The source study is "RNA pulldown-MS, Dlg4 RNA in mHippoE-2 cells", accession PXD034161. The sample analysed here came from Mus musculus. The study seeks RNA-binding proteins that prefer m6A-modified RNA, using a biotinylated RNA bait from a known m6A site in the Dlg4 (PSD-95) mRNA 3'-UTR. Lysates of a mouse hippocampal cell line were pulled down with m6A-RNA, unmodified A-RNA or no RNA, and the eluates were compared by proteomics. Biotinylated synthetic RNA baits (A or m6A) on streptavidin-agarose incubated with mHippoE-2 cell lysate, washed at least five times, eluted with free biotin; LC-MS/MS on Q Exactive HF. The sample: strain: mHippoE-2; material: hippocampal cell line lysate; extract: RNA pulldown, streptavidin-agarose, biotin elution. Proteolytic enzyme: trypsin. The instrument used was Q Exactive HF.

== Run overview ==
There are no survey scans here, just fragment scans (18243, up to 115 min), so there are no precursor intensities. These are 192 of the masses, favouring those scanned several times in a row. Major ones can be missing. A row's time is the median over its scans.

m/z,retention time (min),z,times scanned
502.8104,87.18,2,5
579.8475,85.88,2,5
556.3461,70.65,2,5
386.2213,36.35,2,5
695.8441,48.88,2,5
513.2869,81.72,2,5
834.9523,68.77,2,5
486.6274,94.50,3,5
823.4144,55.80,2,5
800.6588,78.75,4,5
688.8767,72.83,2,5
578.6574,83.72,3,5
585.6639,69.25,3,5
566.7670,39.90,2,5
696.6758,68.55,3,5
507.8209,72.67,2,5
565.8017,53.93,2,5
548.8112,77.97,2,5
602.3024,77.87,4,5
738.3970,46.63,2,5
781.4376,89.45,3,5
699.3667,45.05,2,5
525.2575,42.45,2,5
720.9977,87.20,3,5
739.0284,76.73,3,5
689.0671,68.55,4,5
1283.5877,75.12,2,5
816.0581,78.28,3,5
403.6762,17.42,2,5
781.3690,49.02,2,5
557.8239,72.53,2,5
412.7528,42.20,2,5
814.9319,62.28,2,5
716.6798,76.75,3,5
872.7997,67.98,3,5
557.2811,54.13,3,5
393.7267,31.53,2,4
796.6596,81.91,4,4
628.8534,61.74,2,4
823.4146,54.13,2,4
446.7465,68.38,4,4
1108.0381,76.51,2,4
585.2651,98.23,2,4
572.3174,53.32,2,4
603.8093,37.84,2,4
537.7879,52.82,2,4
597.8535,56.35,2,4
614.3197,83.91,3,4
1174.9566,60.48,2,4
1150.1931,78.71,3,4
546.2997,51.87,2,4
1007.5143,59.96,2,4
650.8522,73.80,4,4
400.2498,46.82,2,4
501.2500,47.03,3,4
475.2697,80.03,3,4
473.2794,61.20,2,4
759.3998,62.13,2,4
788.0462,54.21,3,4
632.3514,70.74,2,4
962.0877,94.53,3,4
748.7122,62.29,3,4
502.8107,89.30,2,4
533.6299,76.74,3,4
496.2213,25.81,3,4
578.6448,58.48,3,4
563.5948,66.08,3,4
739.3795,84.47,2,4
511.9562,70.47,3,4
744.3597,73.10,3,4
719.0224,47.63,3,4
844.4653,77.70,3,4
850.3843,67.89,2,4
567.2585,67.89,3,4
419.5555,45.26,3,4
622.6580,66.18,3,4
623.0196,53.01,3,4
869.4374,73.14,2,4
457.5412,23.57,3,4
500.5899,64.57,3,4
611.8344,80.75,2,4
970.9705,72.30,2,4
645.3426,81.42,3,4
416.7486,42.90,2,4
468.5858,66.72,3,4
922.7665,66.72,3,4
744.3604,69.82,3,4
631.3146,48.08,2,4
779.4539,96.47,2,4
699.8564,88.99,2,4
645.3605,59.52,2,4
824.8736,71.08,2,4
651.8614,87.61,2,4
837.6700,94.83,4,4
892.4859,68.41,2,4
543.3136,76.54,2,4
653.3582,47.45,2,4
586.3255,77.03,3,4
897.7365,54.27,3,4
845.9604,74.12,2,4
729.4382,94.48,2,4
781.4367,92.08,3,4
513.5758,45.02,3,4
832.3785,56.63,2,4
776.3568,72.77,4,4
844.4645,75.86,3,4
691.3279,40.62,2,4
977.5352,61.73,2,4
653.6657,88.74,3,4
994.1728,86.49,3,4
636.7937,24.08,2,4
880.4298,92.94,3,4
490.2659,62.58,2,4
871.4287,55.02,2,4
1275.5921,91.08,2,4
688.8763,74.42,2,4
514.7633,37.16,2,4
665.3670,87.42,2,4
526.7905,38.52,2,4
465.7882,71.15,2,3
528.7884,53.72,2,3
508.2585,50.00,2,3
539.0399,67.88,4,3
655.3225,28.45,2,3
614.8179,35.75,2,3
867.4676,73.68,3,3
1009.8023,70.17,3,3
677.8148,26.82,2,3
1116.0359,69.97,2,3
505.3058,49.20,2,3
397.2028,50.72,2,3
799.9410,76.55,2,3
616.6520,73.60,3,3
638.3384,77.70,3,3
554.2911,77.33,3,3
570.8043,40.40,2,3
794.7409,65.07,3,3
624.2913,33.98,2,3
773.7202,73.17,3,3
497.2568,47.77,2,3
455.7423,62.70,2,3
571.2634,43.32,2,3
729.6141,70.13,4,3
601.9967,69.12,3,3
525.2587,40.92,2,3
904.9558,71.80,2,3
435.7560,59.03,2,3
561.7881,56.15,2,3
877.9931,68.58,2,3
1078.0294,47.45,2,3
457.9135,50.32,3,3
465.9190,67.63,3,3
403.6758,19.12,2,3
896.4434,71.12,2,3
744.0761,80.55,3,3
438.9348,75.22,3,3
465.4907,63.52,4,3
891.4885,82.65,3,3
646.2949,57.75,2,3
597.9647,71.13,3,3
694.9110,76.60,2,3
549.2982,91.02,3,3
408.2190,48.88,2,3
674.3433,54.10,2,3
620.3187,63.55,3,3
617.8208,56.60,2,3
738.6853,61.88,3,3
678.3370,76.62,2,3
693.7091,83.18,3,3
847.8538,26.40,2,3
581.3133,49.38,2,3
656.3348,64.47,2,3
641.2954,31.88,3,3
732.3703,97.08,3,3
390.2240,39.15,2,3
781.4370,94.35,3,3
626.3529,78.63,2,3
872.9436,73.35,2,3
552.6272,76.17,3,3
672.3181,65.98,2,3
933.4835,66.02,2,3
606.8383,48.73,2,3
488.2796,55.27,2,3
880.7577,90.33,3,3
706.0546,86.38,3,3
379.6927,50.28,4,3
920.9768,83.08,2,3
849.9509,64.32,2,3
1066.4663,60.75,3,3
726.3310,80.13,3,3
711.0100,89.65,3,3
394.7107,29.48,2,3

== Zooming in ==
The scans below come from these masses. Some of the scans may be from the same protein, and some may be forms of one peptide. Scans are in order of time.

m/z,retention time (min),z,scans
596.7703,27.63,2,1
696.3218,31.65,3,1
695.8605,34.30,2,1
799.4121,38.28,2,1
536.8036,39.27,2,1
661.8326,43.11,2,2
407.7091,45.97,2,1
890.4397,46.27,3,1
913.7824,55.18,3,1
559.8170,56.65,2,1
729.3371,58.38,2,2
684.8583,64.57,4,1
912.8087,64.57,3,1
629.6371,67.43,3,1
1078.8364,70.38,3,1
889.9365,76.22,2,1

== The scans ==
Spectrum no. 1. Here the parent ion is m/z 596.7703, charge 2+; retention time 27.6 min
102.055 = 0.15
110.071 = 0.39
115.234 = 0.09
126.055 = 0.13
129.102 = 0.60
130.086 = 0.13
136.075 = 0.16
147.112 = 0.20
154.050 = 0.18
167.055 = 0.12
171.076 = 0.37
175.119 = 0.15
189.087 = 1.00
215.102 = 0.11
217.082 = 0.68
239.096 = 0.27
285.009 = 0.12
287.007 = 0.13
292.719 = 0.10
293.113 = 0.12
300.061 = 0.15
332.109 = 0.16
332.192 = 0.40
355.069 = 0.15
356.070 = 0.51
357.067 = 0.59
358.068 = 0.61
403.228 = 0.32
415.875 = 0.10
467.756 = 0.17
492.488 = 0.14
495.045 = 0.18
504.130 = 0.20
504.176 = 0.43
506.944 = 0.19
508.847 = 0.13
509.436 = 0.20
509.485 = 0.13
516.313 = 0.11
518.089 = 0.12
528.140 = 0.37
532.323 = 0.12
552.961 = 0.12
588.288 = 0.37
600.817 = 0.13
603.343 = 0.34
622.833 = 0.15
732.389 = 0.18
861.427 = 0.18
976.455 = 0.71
Candidate sequences:
#1 SEDEESLAGQK (prob. 0.99)
From: Microspherule protein 1 (Mcrs1, Q99L90)
Explained peaks: 102.055 -> imm(E), 129.102 -> y1-H2O, 130.086 -> y1-NH3, 147.112 -> y1, 189.087 -> a2, 217.082 -> b2, 332.109 -> b3, 332.192 -> y3, 403.228 -> y4, 516.313 -> y5, 603.343 -> y6, 732.389 -> y7, 861.427 -> y8, 976.455 -> y9

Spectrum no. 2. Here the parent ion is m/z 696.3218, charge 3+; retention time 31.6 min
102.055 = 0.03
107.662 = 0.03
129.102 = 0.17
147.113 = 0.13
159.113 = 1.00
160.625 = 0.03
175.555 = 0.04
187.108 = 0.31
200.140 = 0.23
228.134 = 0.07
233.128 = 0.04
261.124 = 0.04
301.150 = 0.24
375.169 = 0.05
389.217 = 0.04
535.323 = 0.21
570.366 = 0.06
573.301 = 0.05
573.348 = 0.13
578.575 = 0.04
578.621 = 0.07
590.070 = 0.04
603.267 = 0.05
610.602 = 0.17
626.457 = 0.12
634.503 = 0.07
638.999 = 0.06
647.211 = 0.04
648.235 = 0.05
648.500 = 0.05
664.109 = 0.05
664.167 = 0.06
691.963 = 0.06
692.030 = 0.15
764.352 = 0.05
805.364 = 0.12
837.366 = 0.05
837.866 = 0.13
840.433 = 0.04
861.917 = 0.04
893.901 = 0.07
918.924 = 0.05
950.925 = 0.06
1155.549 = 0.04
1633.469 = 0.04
Candidate sequences:
#1 SVNLM[Oxidation]EQNSNNSAM[Oxidation]PYKK (prob. 0.90)
From: Supervillin (Svil, Q8K4L3)
Explained peaks: 102.055 -> imm(E), 129.102 -> y1-H2O, 147.113 -> y1, 159.113 -> a2, 187.108 -> b2, 200.140 -> internal-NL-CO, 228.134 -> internal-NL, 233.128 -> internal-PY-CO, 261.124 -> internal-PY, 301.150 -> b3, 375.169 -> internal-NLM[Oxidation], 389.217 -> internal-PYK, 535.323 -> y4, 805.364 -> y14-CH4SO²⁺, 837.366 -> y14²⁺, 840.433 -> y7, 893.901 -> y15²⁺, 918.924 -> y16-CH4SO²⁺, 950.925 -> y16²⁺, 1155.549 -> y10

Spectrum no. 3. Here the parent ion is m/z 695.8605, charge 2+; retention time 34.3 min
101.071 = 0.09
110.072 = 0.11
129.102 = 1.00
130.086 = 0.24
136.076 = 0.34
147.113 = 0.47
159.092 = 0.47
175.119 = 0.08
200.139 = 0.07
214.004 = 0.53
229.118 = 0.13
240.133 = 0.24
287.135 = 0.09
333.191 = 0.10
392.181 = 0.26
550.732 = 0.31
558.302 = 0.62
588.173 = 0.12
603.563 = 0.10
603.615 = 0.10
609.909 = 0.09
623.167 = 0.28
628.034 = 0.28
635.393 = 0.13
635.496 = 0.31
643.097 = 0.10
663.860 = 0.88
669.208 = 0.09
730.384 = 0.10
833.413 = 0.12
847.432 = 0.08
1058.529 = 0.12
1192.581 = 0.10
Candidate sequences:
#1 KASVQM[Oxidation]ATPGAWK (prob. 0.90)
From: Supervillin (Svil, Q8K4L3)
Explained peaks: 101.071 -> imm(Q), 129.102 -> y1-H2O, 130.086 -> y1-NH3, 147.113 -> y1, 159.092 -> imm(W), 200.139 -> b2, 333.191 -> y2, 558.302 -> y5, 663.860 -> parent-CH4SO²⁺, 730.384 -> y7, 833.413 -> b8, 1058.529 -> b11

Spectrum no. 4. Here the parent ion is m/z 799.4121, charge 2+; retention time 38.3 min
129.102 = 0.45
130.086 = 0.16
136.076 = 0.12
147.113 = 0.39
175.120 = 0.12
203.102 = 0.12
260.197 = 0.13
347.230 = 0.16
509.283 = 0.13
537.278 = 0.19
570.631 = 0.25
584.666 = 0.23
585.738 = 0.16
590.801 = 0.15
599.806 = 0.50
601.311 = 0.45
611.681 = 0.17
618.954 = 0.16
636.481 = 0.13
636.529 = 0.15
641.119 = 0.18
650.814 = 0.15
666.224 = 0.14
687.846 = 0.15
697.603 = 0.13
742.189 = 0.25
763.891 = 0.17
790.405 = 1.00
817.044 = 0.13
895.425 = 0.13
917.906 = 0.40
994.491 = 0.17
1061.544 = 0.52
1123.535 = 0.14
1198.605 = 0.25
Candidate sequences:
#1 ATGGLHTQEVEQSLK (prob. 0.99)
From: Supervillin (Svil, Q8K4L3)
Explained peaks: 129.102 -> y1-H2O, 130.086 -> y1-NH3, 147.113 -> y1, 260.197 -> y2, 347.230 -> y3, 509.283 -> a6, 537.278 -> b6, 590.801 -> y10-H2O²⁺, 599.806 -> y10²⁺, 763.891 -> y14²⁺, 790.405 -> parent-H2O²⁺, 895.425 -> b9, 994.491 -> b10, 1061.544 -> y9, 1123.535 -> b11, 1198.605 -> y10

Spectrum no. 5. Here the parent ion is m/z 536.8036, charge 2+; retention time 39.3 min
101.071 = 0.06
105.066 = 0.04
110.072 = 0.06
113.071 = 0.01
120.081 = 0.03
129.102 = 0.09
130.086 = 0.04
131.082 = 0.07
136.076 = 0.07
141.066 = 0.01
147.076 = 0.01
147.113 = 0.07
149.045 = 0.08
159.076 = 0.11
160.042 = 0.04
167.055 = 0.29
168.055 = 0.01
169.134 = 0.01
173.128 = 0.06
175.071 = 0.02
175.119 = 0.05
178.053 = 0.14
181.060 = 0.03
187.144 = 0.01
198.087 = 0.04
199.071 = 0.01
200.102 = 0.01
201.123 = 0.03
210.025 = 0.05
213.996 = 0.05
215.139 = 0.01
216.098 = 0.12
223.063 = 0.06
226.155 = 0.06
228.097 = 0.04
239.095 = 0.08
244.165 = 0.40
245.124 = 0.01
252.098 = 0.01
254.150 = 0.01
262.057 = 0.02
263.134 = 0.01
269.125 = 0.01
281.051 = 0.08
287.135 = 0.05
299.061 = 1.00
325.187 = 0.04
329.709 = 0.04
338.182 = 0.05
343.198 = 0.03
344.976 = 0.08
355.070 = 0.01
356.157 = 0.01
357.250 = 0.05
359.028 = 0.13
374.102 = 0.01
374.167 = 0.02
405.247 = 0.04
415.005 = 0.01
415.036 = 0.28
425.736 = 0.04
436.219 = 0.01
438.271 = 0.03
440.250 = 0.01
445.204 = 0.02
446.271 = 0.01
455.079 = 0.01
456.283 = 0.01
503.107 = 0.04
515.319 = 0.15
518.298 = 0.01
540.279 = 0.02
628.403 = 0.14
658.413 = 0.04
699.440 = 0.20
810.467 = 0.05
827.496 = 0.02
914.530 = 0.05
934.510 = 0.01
Candidate sequences:
#1 ASSQALGTIPK (prob. 0.99)
From: Microspherule protein 1 (Mcrs1, Q99L90)
Explained peaks: 101.071 -> imm(Q), 129.102 -> y1-H2O, 130.086 -> y1-NH3, 131.082 -> a2, 141.066 -> b2-H2O, 147.113 -> y1, 159.076 -> b2, 226.155 -> y2-H2O, 228.097 -> b3-H2O, 244.165 -> y2, 269.125 -> internal-SQA-H2O, 287.135 -> internal-SQA, 343.198 -> internal-ALGT, 356.157 -> b4-H2O, 357.250 -> y3, 374.167 -> b4, 405.247 -> y8-H2O²⁺, 445.204 -> b5, 515.319 -> y5, 540.279 -> b6-H2O, 628.403 -> y6, 699.440 -> y7, 810.467 -> y8-NH3, 827.496 -> y8, 914.530 -> y9

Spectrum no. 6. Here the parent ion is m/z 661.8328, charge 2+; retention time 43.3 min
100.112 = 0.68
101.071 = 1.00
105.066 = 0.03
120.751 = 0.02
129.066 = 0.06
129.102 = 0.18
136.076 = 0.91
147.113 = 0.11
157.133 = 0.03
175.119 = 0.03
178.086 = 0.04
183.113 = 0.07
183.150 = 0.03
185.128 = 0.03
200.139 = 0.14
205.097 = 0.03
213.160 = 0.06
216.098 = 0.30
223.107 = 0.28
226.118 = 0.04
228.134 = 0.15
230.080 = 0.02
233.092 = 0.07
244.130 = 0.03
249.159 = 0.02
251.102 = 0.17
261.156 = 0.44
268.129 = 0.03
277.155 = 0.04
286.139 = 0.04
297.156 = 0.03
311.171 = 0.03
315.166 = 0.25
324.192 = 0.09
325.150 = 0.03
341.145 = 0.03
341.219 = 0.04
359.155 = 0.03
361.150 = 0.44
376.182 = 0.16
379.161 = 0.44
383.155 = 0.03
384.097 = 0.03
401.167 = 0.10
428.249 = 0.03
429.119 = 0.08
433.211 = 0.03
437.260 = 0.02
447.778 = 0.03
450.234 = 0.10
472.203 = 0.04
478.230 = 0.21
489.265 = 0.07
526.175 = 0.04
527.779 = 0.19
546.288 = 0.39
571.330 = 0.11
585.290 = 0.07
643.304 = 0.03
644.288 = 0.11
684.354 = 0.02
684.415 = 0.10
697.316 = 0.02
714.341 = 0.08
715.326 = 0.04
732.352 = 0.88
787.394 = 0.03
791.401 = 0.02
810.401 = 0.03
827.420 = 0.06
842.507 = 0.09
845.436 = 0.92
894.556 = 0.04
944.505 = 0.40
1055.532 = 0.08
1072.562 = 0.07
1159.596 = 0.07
Candidate sequences: no reliable match
Seems to contain ions of: YSQVLANGLDNK [z=2] - 147.113 -> y1, 251.102 -> b2, 261.156 -> y2, 376.182 -> y3, 379.161 -> b3, 478.230 -> b4, 489.265 -> y4, 546.288 -> y5

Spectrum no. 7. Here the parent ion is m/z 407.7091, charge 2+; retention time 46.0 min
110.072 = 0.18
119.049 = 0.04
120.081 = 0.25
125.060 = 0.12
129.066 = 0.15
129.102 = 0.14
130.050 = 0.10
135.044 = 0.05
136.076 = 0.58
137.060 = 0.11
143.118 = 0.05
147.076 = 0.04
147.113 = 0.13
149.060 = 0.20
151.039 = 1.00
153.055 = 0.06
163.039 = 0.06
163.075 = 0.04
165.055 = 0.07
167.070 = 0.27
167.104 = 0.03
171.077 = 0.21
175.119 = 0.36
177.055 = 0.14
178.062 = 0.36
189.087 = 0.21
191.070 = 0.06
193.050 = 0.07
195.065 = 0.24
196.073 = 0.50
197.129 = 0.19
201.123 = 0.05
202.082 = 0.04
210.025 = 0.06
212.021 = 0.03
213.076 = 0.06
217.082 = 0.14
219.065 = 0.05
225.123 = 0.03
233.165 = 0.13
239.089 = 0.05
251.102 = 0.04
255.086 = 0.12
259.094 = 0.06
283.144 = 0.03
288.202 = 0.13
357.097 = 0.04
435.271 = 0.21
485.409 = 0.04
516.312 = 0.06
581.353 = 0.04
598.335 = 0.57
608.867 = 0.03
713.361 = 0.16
Candidate sequences: no reliable match

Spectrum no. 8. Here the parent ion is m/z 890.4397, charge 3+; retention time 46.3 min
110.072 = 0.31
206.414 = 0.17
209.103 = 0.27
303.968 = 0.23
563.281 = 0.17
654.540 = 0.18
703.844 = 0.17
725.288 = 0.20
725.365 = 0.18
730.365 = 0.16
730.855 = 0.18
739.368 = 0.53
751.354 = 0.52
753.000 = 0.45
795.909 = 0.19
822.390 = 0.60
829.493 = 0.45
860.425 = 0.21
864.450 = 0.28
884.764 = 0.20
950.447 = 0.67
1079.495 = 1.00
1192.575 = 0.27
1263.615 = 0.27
Candidate sequences:
#1 HASTKPELPSQTEAIEQASTESATR (prob. 0.90)
From: DDB1- and CUL4-associated factor 6 (Dcaf6, Q9DC22)
Explained peaks: 110.072 -> imm(H), 209.103 -> b2, 563.281 -> y5, 703.844 -> b13²⁺, 730.365 -> b14-H2O²⁺, 730.855 -> b14-NH3²⁺, 739.368 -> b14²⁺, 751.354 -> y7, 795.909 -> b15²⁺, 822.390 -> y8, 860.425 -> b16²⁺, 864.450 -> b8, 884.764 -> parent-NH3³⁺, 950.447 -> y9, 1079.495 -> y10, 1192.575 -> y11, 1263.615 -> y12

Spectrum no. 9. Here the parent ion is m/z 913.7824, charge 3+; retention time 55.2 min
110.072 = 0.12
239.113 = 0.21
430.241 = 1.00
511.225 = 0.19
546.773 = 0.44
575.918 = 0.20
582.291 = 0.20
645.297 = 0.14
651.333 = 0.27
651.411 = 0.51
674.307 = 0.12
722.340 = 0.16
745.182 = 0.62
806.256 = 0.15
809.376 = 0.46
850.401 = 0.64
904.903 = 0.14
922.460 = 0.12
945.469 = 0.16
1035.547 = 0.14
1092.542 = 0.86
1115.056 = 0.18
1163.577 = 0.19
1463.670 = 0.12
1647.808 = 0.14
Candidate sequences:
#1 HTSANPELPSQTEAIAPLAHEDPSAR (prob. 0.90)
From: DDB1- and CUL4-associated factor 6 (Dcaf6, Q9DC22)
Explained peaks: 110.072 -> imm(H), 239.113 -> b2, 430.241 -> y4, 511.225 -> b5, 546.773 -> y10²⁺, 582.291 -> y11²⁺, 674.307 -> y6, 850.401 -> b8, 945.469 -> y18²⁺, 1092.542 -> y10, 1115.056 -> y21²⁺, 1163.577 -> y11, 1463.670 -> b14, 1647.808 -> b16

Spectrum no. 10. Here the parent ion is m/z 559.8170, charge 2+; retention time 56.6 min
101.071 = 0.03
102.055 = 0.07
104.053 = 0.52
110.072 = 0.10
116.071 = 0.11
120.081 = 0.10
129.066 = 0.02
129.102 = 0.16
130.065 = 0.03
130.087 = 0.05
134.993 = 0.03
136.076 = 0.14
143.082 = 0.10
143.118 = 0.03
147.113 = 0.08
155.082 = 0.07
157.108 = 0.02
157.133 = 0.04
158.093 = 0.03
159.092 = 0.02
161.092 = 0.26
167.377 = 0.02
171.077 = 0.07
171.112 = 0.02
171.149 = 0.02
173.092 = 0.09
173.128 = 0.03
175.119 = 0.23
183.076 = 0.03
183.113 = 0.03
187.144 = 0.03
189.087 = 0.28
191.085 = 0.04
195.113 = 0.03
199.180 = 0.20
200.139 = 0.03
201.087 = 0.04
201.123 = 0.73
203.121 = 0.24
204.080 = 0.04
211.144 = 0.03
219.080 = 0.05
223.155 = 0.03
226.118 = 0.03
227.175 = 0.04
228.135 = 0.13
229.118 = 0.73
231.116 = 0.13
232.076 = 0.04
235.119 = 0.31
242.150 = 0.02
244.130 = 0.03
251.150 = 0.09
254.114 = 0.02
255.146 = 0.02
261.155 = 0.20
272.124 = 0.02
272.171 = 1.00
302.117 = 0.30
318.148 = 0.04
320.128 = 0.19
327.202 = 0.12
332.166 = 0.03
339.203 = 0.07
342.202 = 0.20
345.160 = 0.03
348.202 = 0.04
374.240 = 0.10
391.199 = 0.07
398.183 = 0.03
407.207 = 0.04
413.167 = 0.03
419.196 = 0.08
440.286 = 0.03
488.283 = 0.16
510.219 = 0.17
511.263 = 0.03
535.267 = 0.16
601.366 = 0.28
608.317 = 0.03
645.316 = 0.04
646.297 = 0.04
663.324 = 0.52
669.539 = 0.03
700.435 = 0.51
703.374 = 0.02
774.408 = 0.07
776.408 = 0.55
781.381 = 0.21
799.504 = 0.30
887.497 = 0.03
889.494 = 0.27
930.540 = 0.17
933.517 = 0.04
Candidate sequences:
#1 TSMVVLNINK (prob. 0.99)
From: Supervillin (Svil, Q8K4L3)
Explained peaks: 104.053 -> imm(M), 129.102 -> y1-H2O, 130.087 -> y1-NH3, 147.113 -> y1, 161.092 -> a2, 171.077 -> b2-H2O, 189.087 -> b2, 244.130 -> y2-NH3, 261.155 -> y2, 302.117 -> b3-H2O, 318.148 -> internal-SMV, 320.128 -> b3, 327.202 -> internal-VLN, 374.240 -> y3, 391.199 -> a4, 419.196 -> b4, 440.286 -> internal-VLNI, 488.283 -> y4, 601.366 -> y5, 700.435 -> y6, 799.504 -> y7, 930.540 -> y8

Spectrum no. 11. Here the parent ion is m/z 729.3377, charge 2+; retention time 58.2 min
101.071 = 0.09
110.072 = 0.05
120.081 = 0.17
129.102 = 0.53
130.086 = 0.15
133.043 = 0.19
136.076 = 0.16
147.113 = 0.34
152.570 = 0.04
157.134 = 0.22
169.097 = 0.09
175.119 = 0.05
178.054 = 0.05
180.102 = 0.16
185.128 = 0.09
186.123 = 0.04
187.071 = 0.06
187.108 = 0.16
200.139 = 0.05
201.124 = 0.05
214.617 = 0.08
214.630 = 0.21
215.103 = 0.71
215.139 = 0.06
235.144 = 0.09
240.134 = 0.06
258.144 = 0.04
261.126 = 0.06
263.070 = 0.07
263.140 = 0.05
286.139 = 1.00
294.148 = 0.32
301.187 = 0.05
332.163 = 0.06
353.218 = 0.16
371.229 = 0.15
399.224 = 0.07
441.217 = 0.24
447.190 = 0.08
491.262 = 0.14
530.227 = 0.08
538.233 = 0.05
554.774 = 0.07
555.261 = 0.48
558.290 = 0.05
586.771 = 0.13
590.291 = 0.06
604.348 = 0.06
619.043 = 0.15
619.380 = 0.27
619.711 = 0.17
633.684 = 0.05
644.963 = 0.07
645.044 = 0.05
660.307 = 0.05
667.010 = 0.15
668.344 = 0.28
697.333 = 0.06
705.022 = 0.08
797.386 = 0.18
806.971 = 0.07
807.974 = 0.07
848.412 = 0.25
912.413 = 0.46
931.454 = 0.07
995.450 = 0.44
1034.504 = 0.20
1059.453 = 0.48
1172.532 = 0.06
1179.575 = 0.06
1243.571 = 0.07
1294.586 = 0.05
Candidate sequences:
#1 VDALM[Oxidation]DEINFM[Oxidation]K (prob. 0.99)
From: Keratin, type II cytoskeletal 5 (Krt5, Q922U2) (or a close relative), a common contaminant
Explained peaks: 120.081 -> imm(F), 129.102 -> y1-H2O, 130.086 -> y1-NH3, 147.113 -> y1, 157.134 -> internal-AL-CO, 185.128 -> internal-AL, 187.071 -> internal-DA, 187.108 -> a2, 215.103 -> b2, 258.144 -> a3, 261.126 -> internal-LM[Oxidation], 263.070 -> internal-M[Oxidation]D, 286.139 -> b3, 294.148 -> y2, 332.163 -> internal-ALM[Oxidation], 371.229 -> a4, 399.224 -> b4, 441.217 -> y3, 447.190 -> internal-DALM[Oxidation], 491.262 -> y4-CH4SO, 530.227 -> y8²⁺, 538.233 -> y4-NH3, 554.774 -> y9-CH4SO²⁺, 555.261 -> y4, 586.771 -> y9²⁺, 604.348 -> y5-CH4SO, 668.344 -> y5, 697.333 -> parent-CH4SO²⁺, 797.386 -> y6, 848.412 -> y7-CH4SO, 912.413 -> y7, 995.450 -> y8-CH4SO, 1059.453 -> y8, 1172.532 -> y9, 1179.575 -> y10-CH4SO, 1243.571 -> y10

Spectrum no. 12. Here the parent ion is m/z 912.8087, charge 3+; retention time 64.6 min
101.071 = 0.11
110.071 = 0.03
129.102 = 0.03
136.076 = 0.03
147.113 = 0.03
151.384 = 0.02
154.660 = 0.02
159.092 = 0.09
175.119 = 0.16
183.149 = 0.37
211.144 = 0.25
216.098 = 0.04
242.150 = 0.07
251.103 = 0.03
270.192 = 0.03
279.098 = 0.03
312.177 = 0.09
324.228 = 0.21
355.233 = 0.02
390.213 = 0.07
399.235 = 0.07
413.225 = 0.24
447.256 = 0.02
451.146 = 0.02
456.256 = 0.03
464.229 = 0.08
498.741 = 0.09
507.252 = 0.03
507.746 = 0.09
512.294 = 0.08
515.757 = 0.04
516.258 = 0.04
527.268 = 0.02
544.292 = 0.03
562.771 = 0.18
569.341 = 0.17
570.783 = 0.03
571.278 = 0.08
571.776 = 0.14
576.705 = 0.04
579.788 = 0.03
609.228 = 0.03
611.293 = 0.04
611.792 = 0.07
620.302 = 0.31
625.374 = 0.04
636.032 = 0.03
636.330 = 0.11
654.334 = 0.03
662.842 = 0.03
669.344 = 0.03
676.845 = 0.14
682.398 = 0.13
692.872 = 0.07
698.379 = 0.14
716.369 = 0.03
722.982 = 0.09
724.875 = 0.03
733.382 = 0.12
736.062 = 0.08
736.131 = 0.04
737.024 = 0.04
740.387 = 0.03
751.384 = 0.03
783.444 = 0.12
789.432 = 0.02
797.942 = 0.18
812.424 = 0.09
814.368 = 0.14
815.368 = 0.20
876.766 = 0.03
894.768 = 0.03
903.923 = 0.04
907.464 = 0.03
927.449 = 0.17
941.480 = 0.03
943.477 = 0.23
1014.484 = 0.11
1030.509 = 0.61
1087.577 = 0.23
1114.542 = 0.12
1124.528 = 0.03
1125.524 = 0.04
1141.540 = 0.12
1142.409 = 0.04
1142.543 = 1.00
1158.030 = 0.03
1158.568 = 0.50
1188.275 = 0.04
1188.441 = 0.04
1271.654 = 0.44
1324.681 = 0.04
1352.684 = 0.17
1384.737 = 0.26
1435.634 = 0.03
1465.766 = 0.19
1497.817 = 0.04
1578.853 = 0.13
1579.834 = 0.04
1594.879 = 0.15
Candidate sequences:
#1 RLEGIENDSQPILLQSC[Carbamidomethyl]TGLVTHR (prob. 0.99)
From: Supervillin (Svil, Q8K4L3)
Explained peaks: 101.071 -> imm(Q), 110.071 -> imm(H), 175.119 -> y1, 183.149 -> internal-PI-CO, 211.144 -> internal-PI, 216.098 -> internal-SQ, 242.150 -> internal-LQ, 270.192 -> b2, 312.177 -> y2, 324.228 -> internal-PIL, 355.233 -> internal-LLQ, 399.235 -> b3, 413.225 -> y3, 456.256 -> b4, 464.229 -> b8²⁺, 498.741 -> b9-H2O²⁺, 507.746 -> b9²⁺, 512.294 -> y4, 515.757 -> y9²⁺, 516.258 -> y9²⁺ iso1, 562.771 -> b10-H2O²⁺, 569.341 -> b5, 570.783 -> y10-H2O²⁺, 571.278 -> y10-NH3²⁺, 571.776 -> b10²⁺, 579.788 -> y10²⁺, 611.293 -> b11-H2O²⁺, 611.792 -> b11-NH3²⁺, 620.302 -> b11²⁺, 625.374 -> y5, 636.330 -> y11²⁺, 676.845 -> b12²⁺, 682.398 -> y6, 692.872 -> y12²⁺, 698.379 -> b6, 724.875 -> b13-NH3²⁺, 733.382 -> b13²⁺, 783.444 -> y7, 789.432 -> y14-NH3²⁺, 797.942 -> y14²⁺, 812.424 -> b7, 927.449 -> b8, 943.477 -> y8, 1014.484 -> b9, 1030.509 -> y9, 1114.542 -> a10, 1124.528 -> b10-H2O, 1125.524 -> b10-NH3, 1141.540 -> y10-NH3, 1142.543 -> b10, 1158.568 -> y10, 1271.654 -> y11, 1324.681 -> a12, 1352.684 -> b12, 1384.737 -> y12, 1465.766 -> b13, 1497.817 -> y13, 1578.853 -> b14, 1594.879 -> y14

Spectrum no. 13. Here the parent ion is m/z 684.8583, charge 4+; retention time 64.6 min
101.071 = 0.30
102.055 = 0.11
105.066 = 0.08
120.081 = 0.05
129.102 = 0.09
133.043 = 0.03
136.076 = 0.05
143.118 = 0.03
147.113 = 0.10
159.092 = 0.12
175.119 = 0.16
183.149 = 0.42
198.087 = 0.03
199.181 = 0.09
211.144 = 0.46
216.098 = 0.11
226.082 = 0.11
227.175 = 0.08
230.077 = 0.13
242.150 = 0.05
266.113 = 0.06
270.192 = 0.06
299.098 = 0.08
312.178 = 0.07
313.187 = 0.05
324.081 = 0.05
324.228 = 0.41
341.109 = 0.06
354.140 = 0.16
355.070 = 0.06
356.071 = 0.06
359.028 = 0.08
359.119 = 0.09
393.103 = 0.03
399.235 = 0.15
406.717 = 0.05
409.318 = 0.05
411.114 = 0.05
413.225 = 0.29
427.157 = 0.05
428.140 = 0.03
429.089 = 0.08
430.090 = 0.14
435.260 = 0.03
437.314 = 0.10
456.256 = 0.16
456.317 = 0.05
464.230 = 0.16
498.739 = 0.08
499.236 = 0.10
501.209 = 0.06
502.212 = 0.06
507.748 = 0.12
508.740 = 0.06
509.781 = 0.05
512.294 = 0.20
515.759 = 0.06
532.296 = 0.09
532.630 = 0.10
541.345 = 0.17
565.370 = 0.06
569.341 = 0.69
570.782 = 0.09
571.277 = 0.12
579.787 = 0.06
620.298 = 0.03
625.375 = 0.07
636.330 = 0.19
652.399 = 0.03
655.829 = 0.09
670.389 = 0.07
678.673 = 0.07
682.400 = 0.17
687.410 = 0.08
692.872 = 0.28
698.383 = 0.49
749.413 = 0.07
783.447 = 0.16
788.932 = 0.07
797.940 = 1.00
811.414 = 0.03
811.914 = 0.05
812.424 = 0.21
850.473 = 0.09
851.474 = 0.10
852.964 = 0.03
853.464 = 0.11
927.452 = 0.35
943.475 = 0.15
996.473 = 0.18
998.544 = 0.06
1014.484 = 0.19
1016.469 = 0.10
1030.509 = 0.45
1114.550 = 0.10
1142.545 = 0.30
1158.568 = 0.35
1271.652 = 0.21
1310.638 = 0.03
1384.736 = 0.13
The same neutral mass as scan 12, at another charge and at about the same time. The peaks in common include scan 12's y9²⁺, y10, y10²⁺, y11, y11²⁺, y12, y12²⁺ and y14²⁺.
Candidate sequences:
#1 RLEGIENDSQPILLQSC[Carbamidomethyl]TGLVTHR (prob. 0.99)
From: Supervillin (Svil, Q8K4L3)
Explained peaks: 101.071 -> imm(Q), 102.055 -> imm(E), 133.043 -> imm(C(cam)), 175.119 -> y1, 183.149 -> internal-PI-CO, 198.087 -> internal-SQ-H2O, 199.181 -> internal-IL-CO, 211.144 -> internal-PI, 216.098 -> internal-SQ, 227.175 -> internal-IL, 230.077 -> internal-ND, 242.150 -> internal-LQ, 270.192 -> b2, 312.178 -> y2, 324.228 -> internal-PIL, 341.109 -> internal-END-H2O, 359.119 -> internal-END, 399.235 -> b3, 406.717 -> b7²⁺, 413.225 -> y3, 437.314 -> internal-PILL, 456.256 -> b4, 464.230 -> b8²⁺, 498.739 -> b9-H2O²⁺, 499.236 -> b9-NH3²⁺, 507.748 -> b9²⁺, 512.294 -> y4, 515.759 -> y9²⁺, 532.296 -> y14³⁺, 532.630 -> y14³⁺ iso1, 541.345 -> a5, 565.370 -> internal-PILLQ, 569.341 -> b5, 570.782 -> y10-H2O²⁺, 571.277 -> y10-NH3²⁺, 579.787 -> y10²⁺, 620.298 -> b11²⁺, 625.375 -> y5, 636.330 -> y11²⁺, 652.399 -> internal-PILLQS, 670.389 -> a6, 682.400 -> y6, 692.872 -> y12²⁺, 698.383 -> b6, 749.413 -> y13²⁺, 783.447 -> y7, 788.932 -> y14-H2O²⁺, 797.940 -> y14²⁺, 812.424 -> b7, 852.964 -> y15-H2O²⁺, 853.464 -> y15-NH3²⁺, 927.452 -> b8, 943.475 -> y8, 996.473 -> b9-H2O, 1014.484 -> b9, 1030.509 -> y9, 1114.550 -> a10, 1142.545 -> b10, 1158.568 -> y10, 1271.652 -> y11, 1384.736 -> y12

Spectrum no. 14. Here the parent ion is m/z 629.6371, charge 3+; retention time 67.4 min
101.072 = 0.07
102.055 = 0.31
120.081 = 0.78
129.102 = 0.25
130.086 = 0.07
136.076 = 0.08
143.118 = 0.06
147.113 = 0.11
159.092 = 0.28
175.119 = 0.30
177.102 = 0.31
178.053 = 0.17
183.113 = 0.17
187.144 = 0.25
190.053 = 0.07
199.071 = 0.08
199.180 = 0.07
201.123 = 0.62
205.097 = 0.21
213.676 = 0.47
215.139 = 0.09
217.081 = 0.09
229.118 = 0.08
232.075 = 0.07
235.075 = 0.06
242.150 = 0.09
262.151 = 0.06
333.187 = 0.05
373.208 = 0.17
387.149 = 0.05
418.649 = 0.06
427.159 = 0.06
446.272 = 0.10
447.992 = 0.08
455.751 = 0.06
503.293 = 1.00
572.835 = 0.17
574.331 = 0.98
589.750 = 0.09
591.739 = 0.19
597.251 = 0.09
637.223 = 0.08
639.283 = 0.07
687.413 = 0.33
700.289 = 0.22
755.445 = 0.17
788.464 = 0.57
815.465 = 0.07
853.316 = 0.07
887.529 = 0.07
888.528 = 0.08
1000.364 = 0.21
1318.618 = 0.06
Candidate sequences:
#1 M[Oxidation]SSNSNFSEVTLAGLASR (prob. 0.99)
From: Supervillin (Svil, Q8K4L3)
Explained peaks: 102.055 -> imm(E), 120.081 -> imm(F), 175.119 -> y1, 183.113 -> internal-VT-H2O, 187.144 -> internal-TL-CO, 199.071 -> internal-SE-H2O, 201.123 -> internal-VT, 215.139 -> internal-TL, 217.081 -> internal-SE, 229.118 -> internal-EV, 235.075 -> b2, 242.150 -> internal-LAG, 262.151 -> y2, 333.187 -> y3, 446.272 -> y4, 503.293 -> y5, 574.331 -> y6, 637.223 -> b6, 687.413 -> y7, 788.464 -> y8, 853.316 -> b8-H2O, 887.529 -> y9, 888.528 -> y9 iso1, 1000.364 -> b9

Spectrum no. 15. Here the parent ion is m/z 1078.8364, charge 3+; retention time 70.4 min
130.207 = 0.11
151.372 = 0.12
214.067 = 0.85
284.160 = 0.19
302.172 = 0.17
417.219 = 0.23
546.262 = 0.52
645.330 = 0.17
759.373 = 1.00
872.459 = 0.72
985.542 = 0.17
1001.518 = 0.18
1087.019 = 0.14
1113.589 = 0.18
Candidate sequences:
#1 TSLVASQDC[Carbamidomethyl]TPLGSNMSDQEQLLNVENQR (prob. 0.90)
From: Supervillin (Svil, Q8K4L3)
Explained peaks: 284.160 -> b3-H2O, 302.172 -> b3, 417.219 -> y3, 546.262 -> y4, 645.330 -> y5, 759.373 -> y6, 872.459 -> y7, 985.542 -> y8, 1113.589 -> y9

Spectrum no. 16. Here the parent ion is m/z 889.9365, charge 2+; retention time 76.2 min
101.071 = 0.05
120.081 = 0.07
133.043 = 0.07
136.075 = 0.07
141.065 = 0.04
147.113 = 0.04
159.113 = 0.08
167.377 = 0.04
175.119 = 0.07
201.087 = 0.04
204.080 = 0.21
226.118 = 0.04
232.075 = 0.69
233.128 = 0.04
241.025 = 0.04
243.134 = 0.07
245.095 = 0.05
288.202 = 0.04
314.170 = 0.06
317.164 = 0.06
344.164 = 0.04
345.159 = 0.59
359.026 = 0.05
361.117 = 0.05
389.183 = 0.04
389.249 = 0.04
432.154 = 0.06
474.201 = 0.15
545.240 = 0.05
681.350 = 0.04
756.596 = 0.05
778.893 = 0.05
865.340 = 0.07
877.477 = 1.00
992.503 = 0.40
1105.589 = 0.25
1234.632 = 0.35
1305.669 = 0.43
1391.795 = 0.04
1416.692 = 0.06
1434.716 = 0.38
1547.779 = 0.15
Candidate sequences:
#1 C[Carbamidomethyl]AIEAELDPVEYTLR (prob. 0.99)
From: Ribonuclease P protein subunit p20 (Pop7, Q9DCH2)
Explained peaks: 133.043 -> a1, 136.075 -> imm(Y), 175.119 -> y1, 201.087 -> internal-EA, 204.080 -> a2, 232.075 -> b2, 243.134 -> internal-IE, 288.202 -> y2, 314.170 -> internal-AIE, 317.164 -> a3, 345.159 -> b3, 389.249 -> y3, 474.201 -> b4, 545.240 -> b5, 681.350 -> y5, 877.477 -> y7, 992.503 -> y8, 1105.589 -> y9, 1234.632 -> y10, 1305.669 -> y11, 1416.692 -> y12-H2O, 1434.716 -> y12, 1547.779 -> y13

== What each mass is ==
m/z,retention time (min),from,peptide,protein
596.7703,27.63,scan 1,SEDEESLAGQK,Mcrs1
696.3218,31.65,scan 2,SVNLM[Oxidation]EQNSNNSAM[Oxidation]PYKK,Svil
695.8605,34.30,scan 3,KASVQM[Oxidation]ATPGAWK,Svil
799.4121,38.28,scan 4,ATGGLHTQEVEQSLK,Svil
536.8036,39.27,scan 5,ASSQALGTIPK,Mcrs1
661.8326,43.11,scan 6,unknown,-
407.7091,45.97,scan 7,unknown,-
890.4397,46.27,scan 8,HASTKPELPSQTEAIEQASTESATR,Dcaf6
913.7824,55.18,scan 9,HTSANPELPSQTEAIAPLAHEDPSAR,Dcaf6
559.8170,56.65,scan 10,TSMVVLNINK,Svil
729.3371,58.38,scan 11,VDALM[Oxidation]DEINFM[Oxidation]K,"Krt5 (or a close relative), a contaminant"
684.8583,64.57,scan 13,RLEGIENDSQPILLQSC[Carbamidomethyl]TGLVTHR,Svil
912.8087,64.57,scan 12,RLEGIENDSQPILLQSC[Carbamidomethyl]TGLVTHR,Svil
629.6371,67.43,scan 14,M[Oxidation]SSNSNFSEVTLAGLASR,Svil
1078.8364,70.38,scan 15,TSLVASQDC[Carbamidomethyl]TPLGSNMSDQEQLLNVENQR,Svil
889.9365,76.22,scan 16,C[Carbamidomethyl]AIEAELDPVEYTLR,Pop7

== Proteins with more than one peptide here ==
- Scans 1 and 5: 2 peptides of Microspherule protein 1 (Mcrs1, Q99L90). These scans cover residues 22-32 and 34-44 of its 462 residues.
- Scans 2, 3, 4, 10, 12, 13, 14 and 15: 7 peptides of Supervillin (Svil, Q8K4L3). These scans cover residues 10-33, 170-198, 1029-1041, 1112-1126, 1354-1371, 1381-1398 and 1866-1875 of its 2170 residues.
- Scans 8 and 9: 2 peptides of DDB1- and CUL4-associated factor 6 (Dcaf6, Q9DC22). These scans cover residues 613-663 of its 876 residues.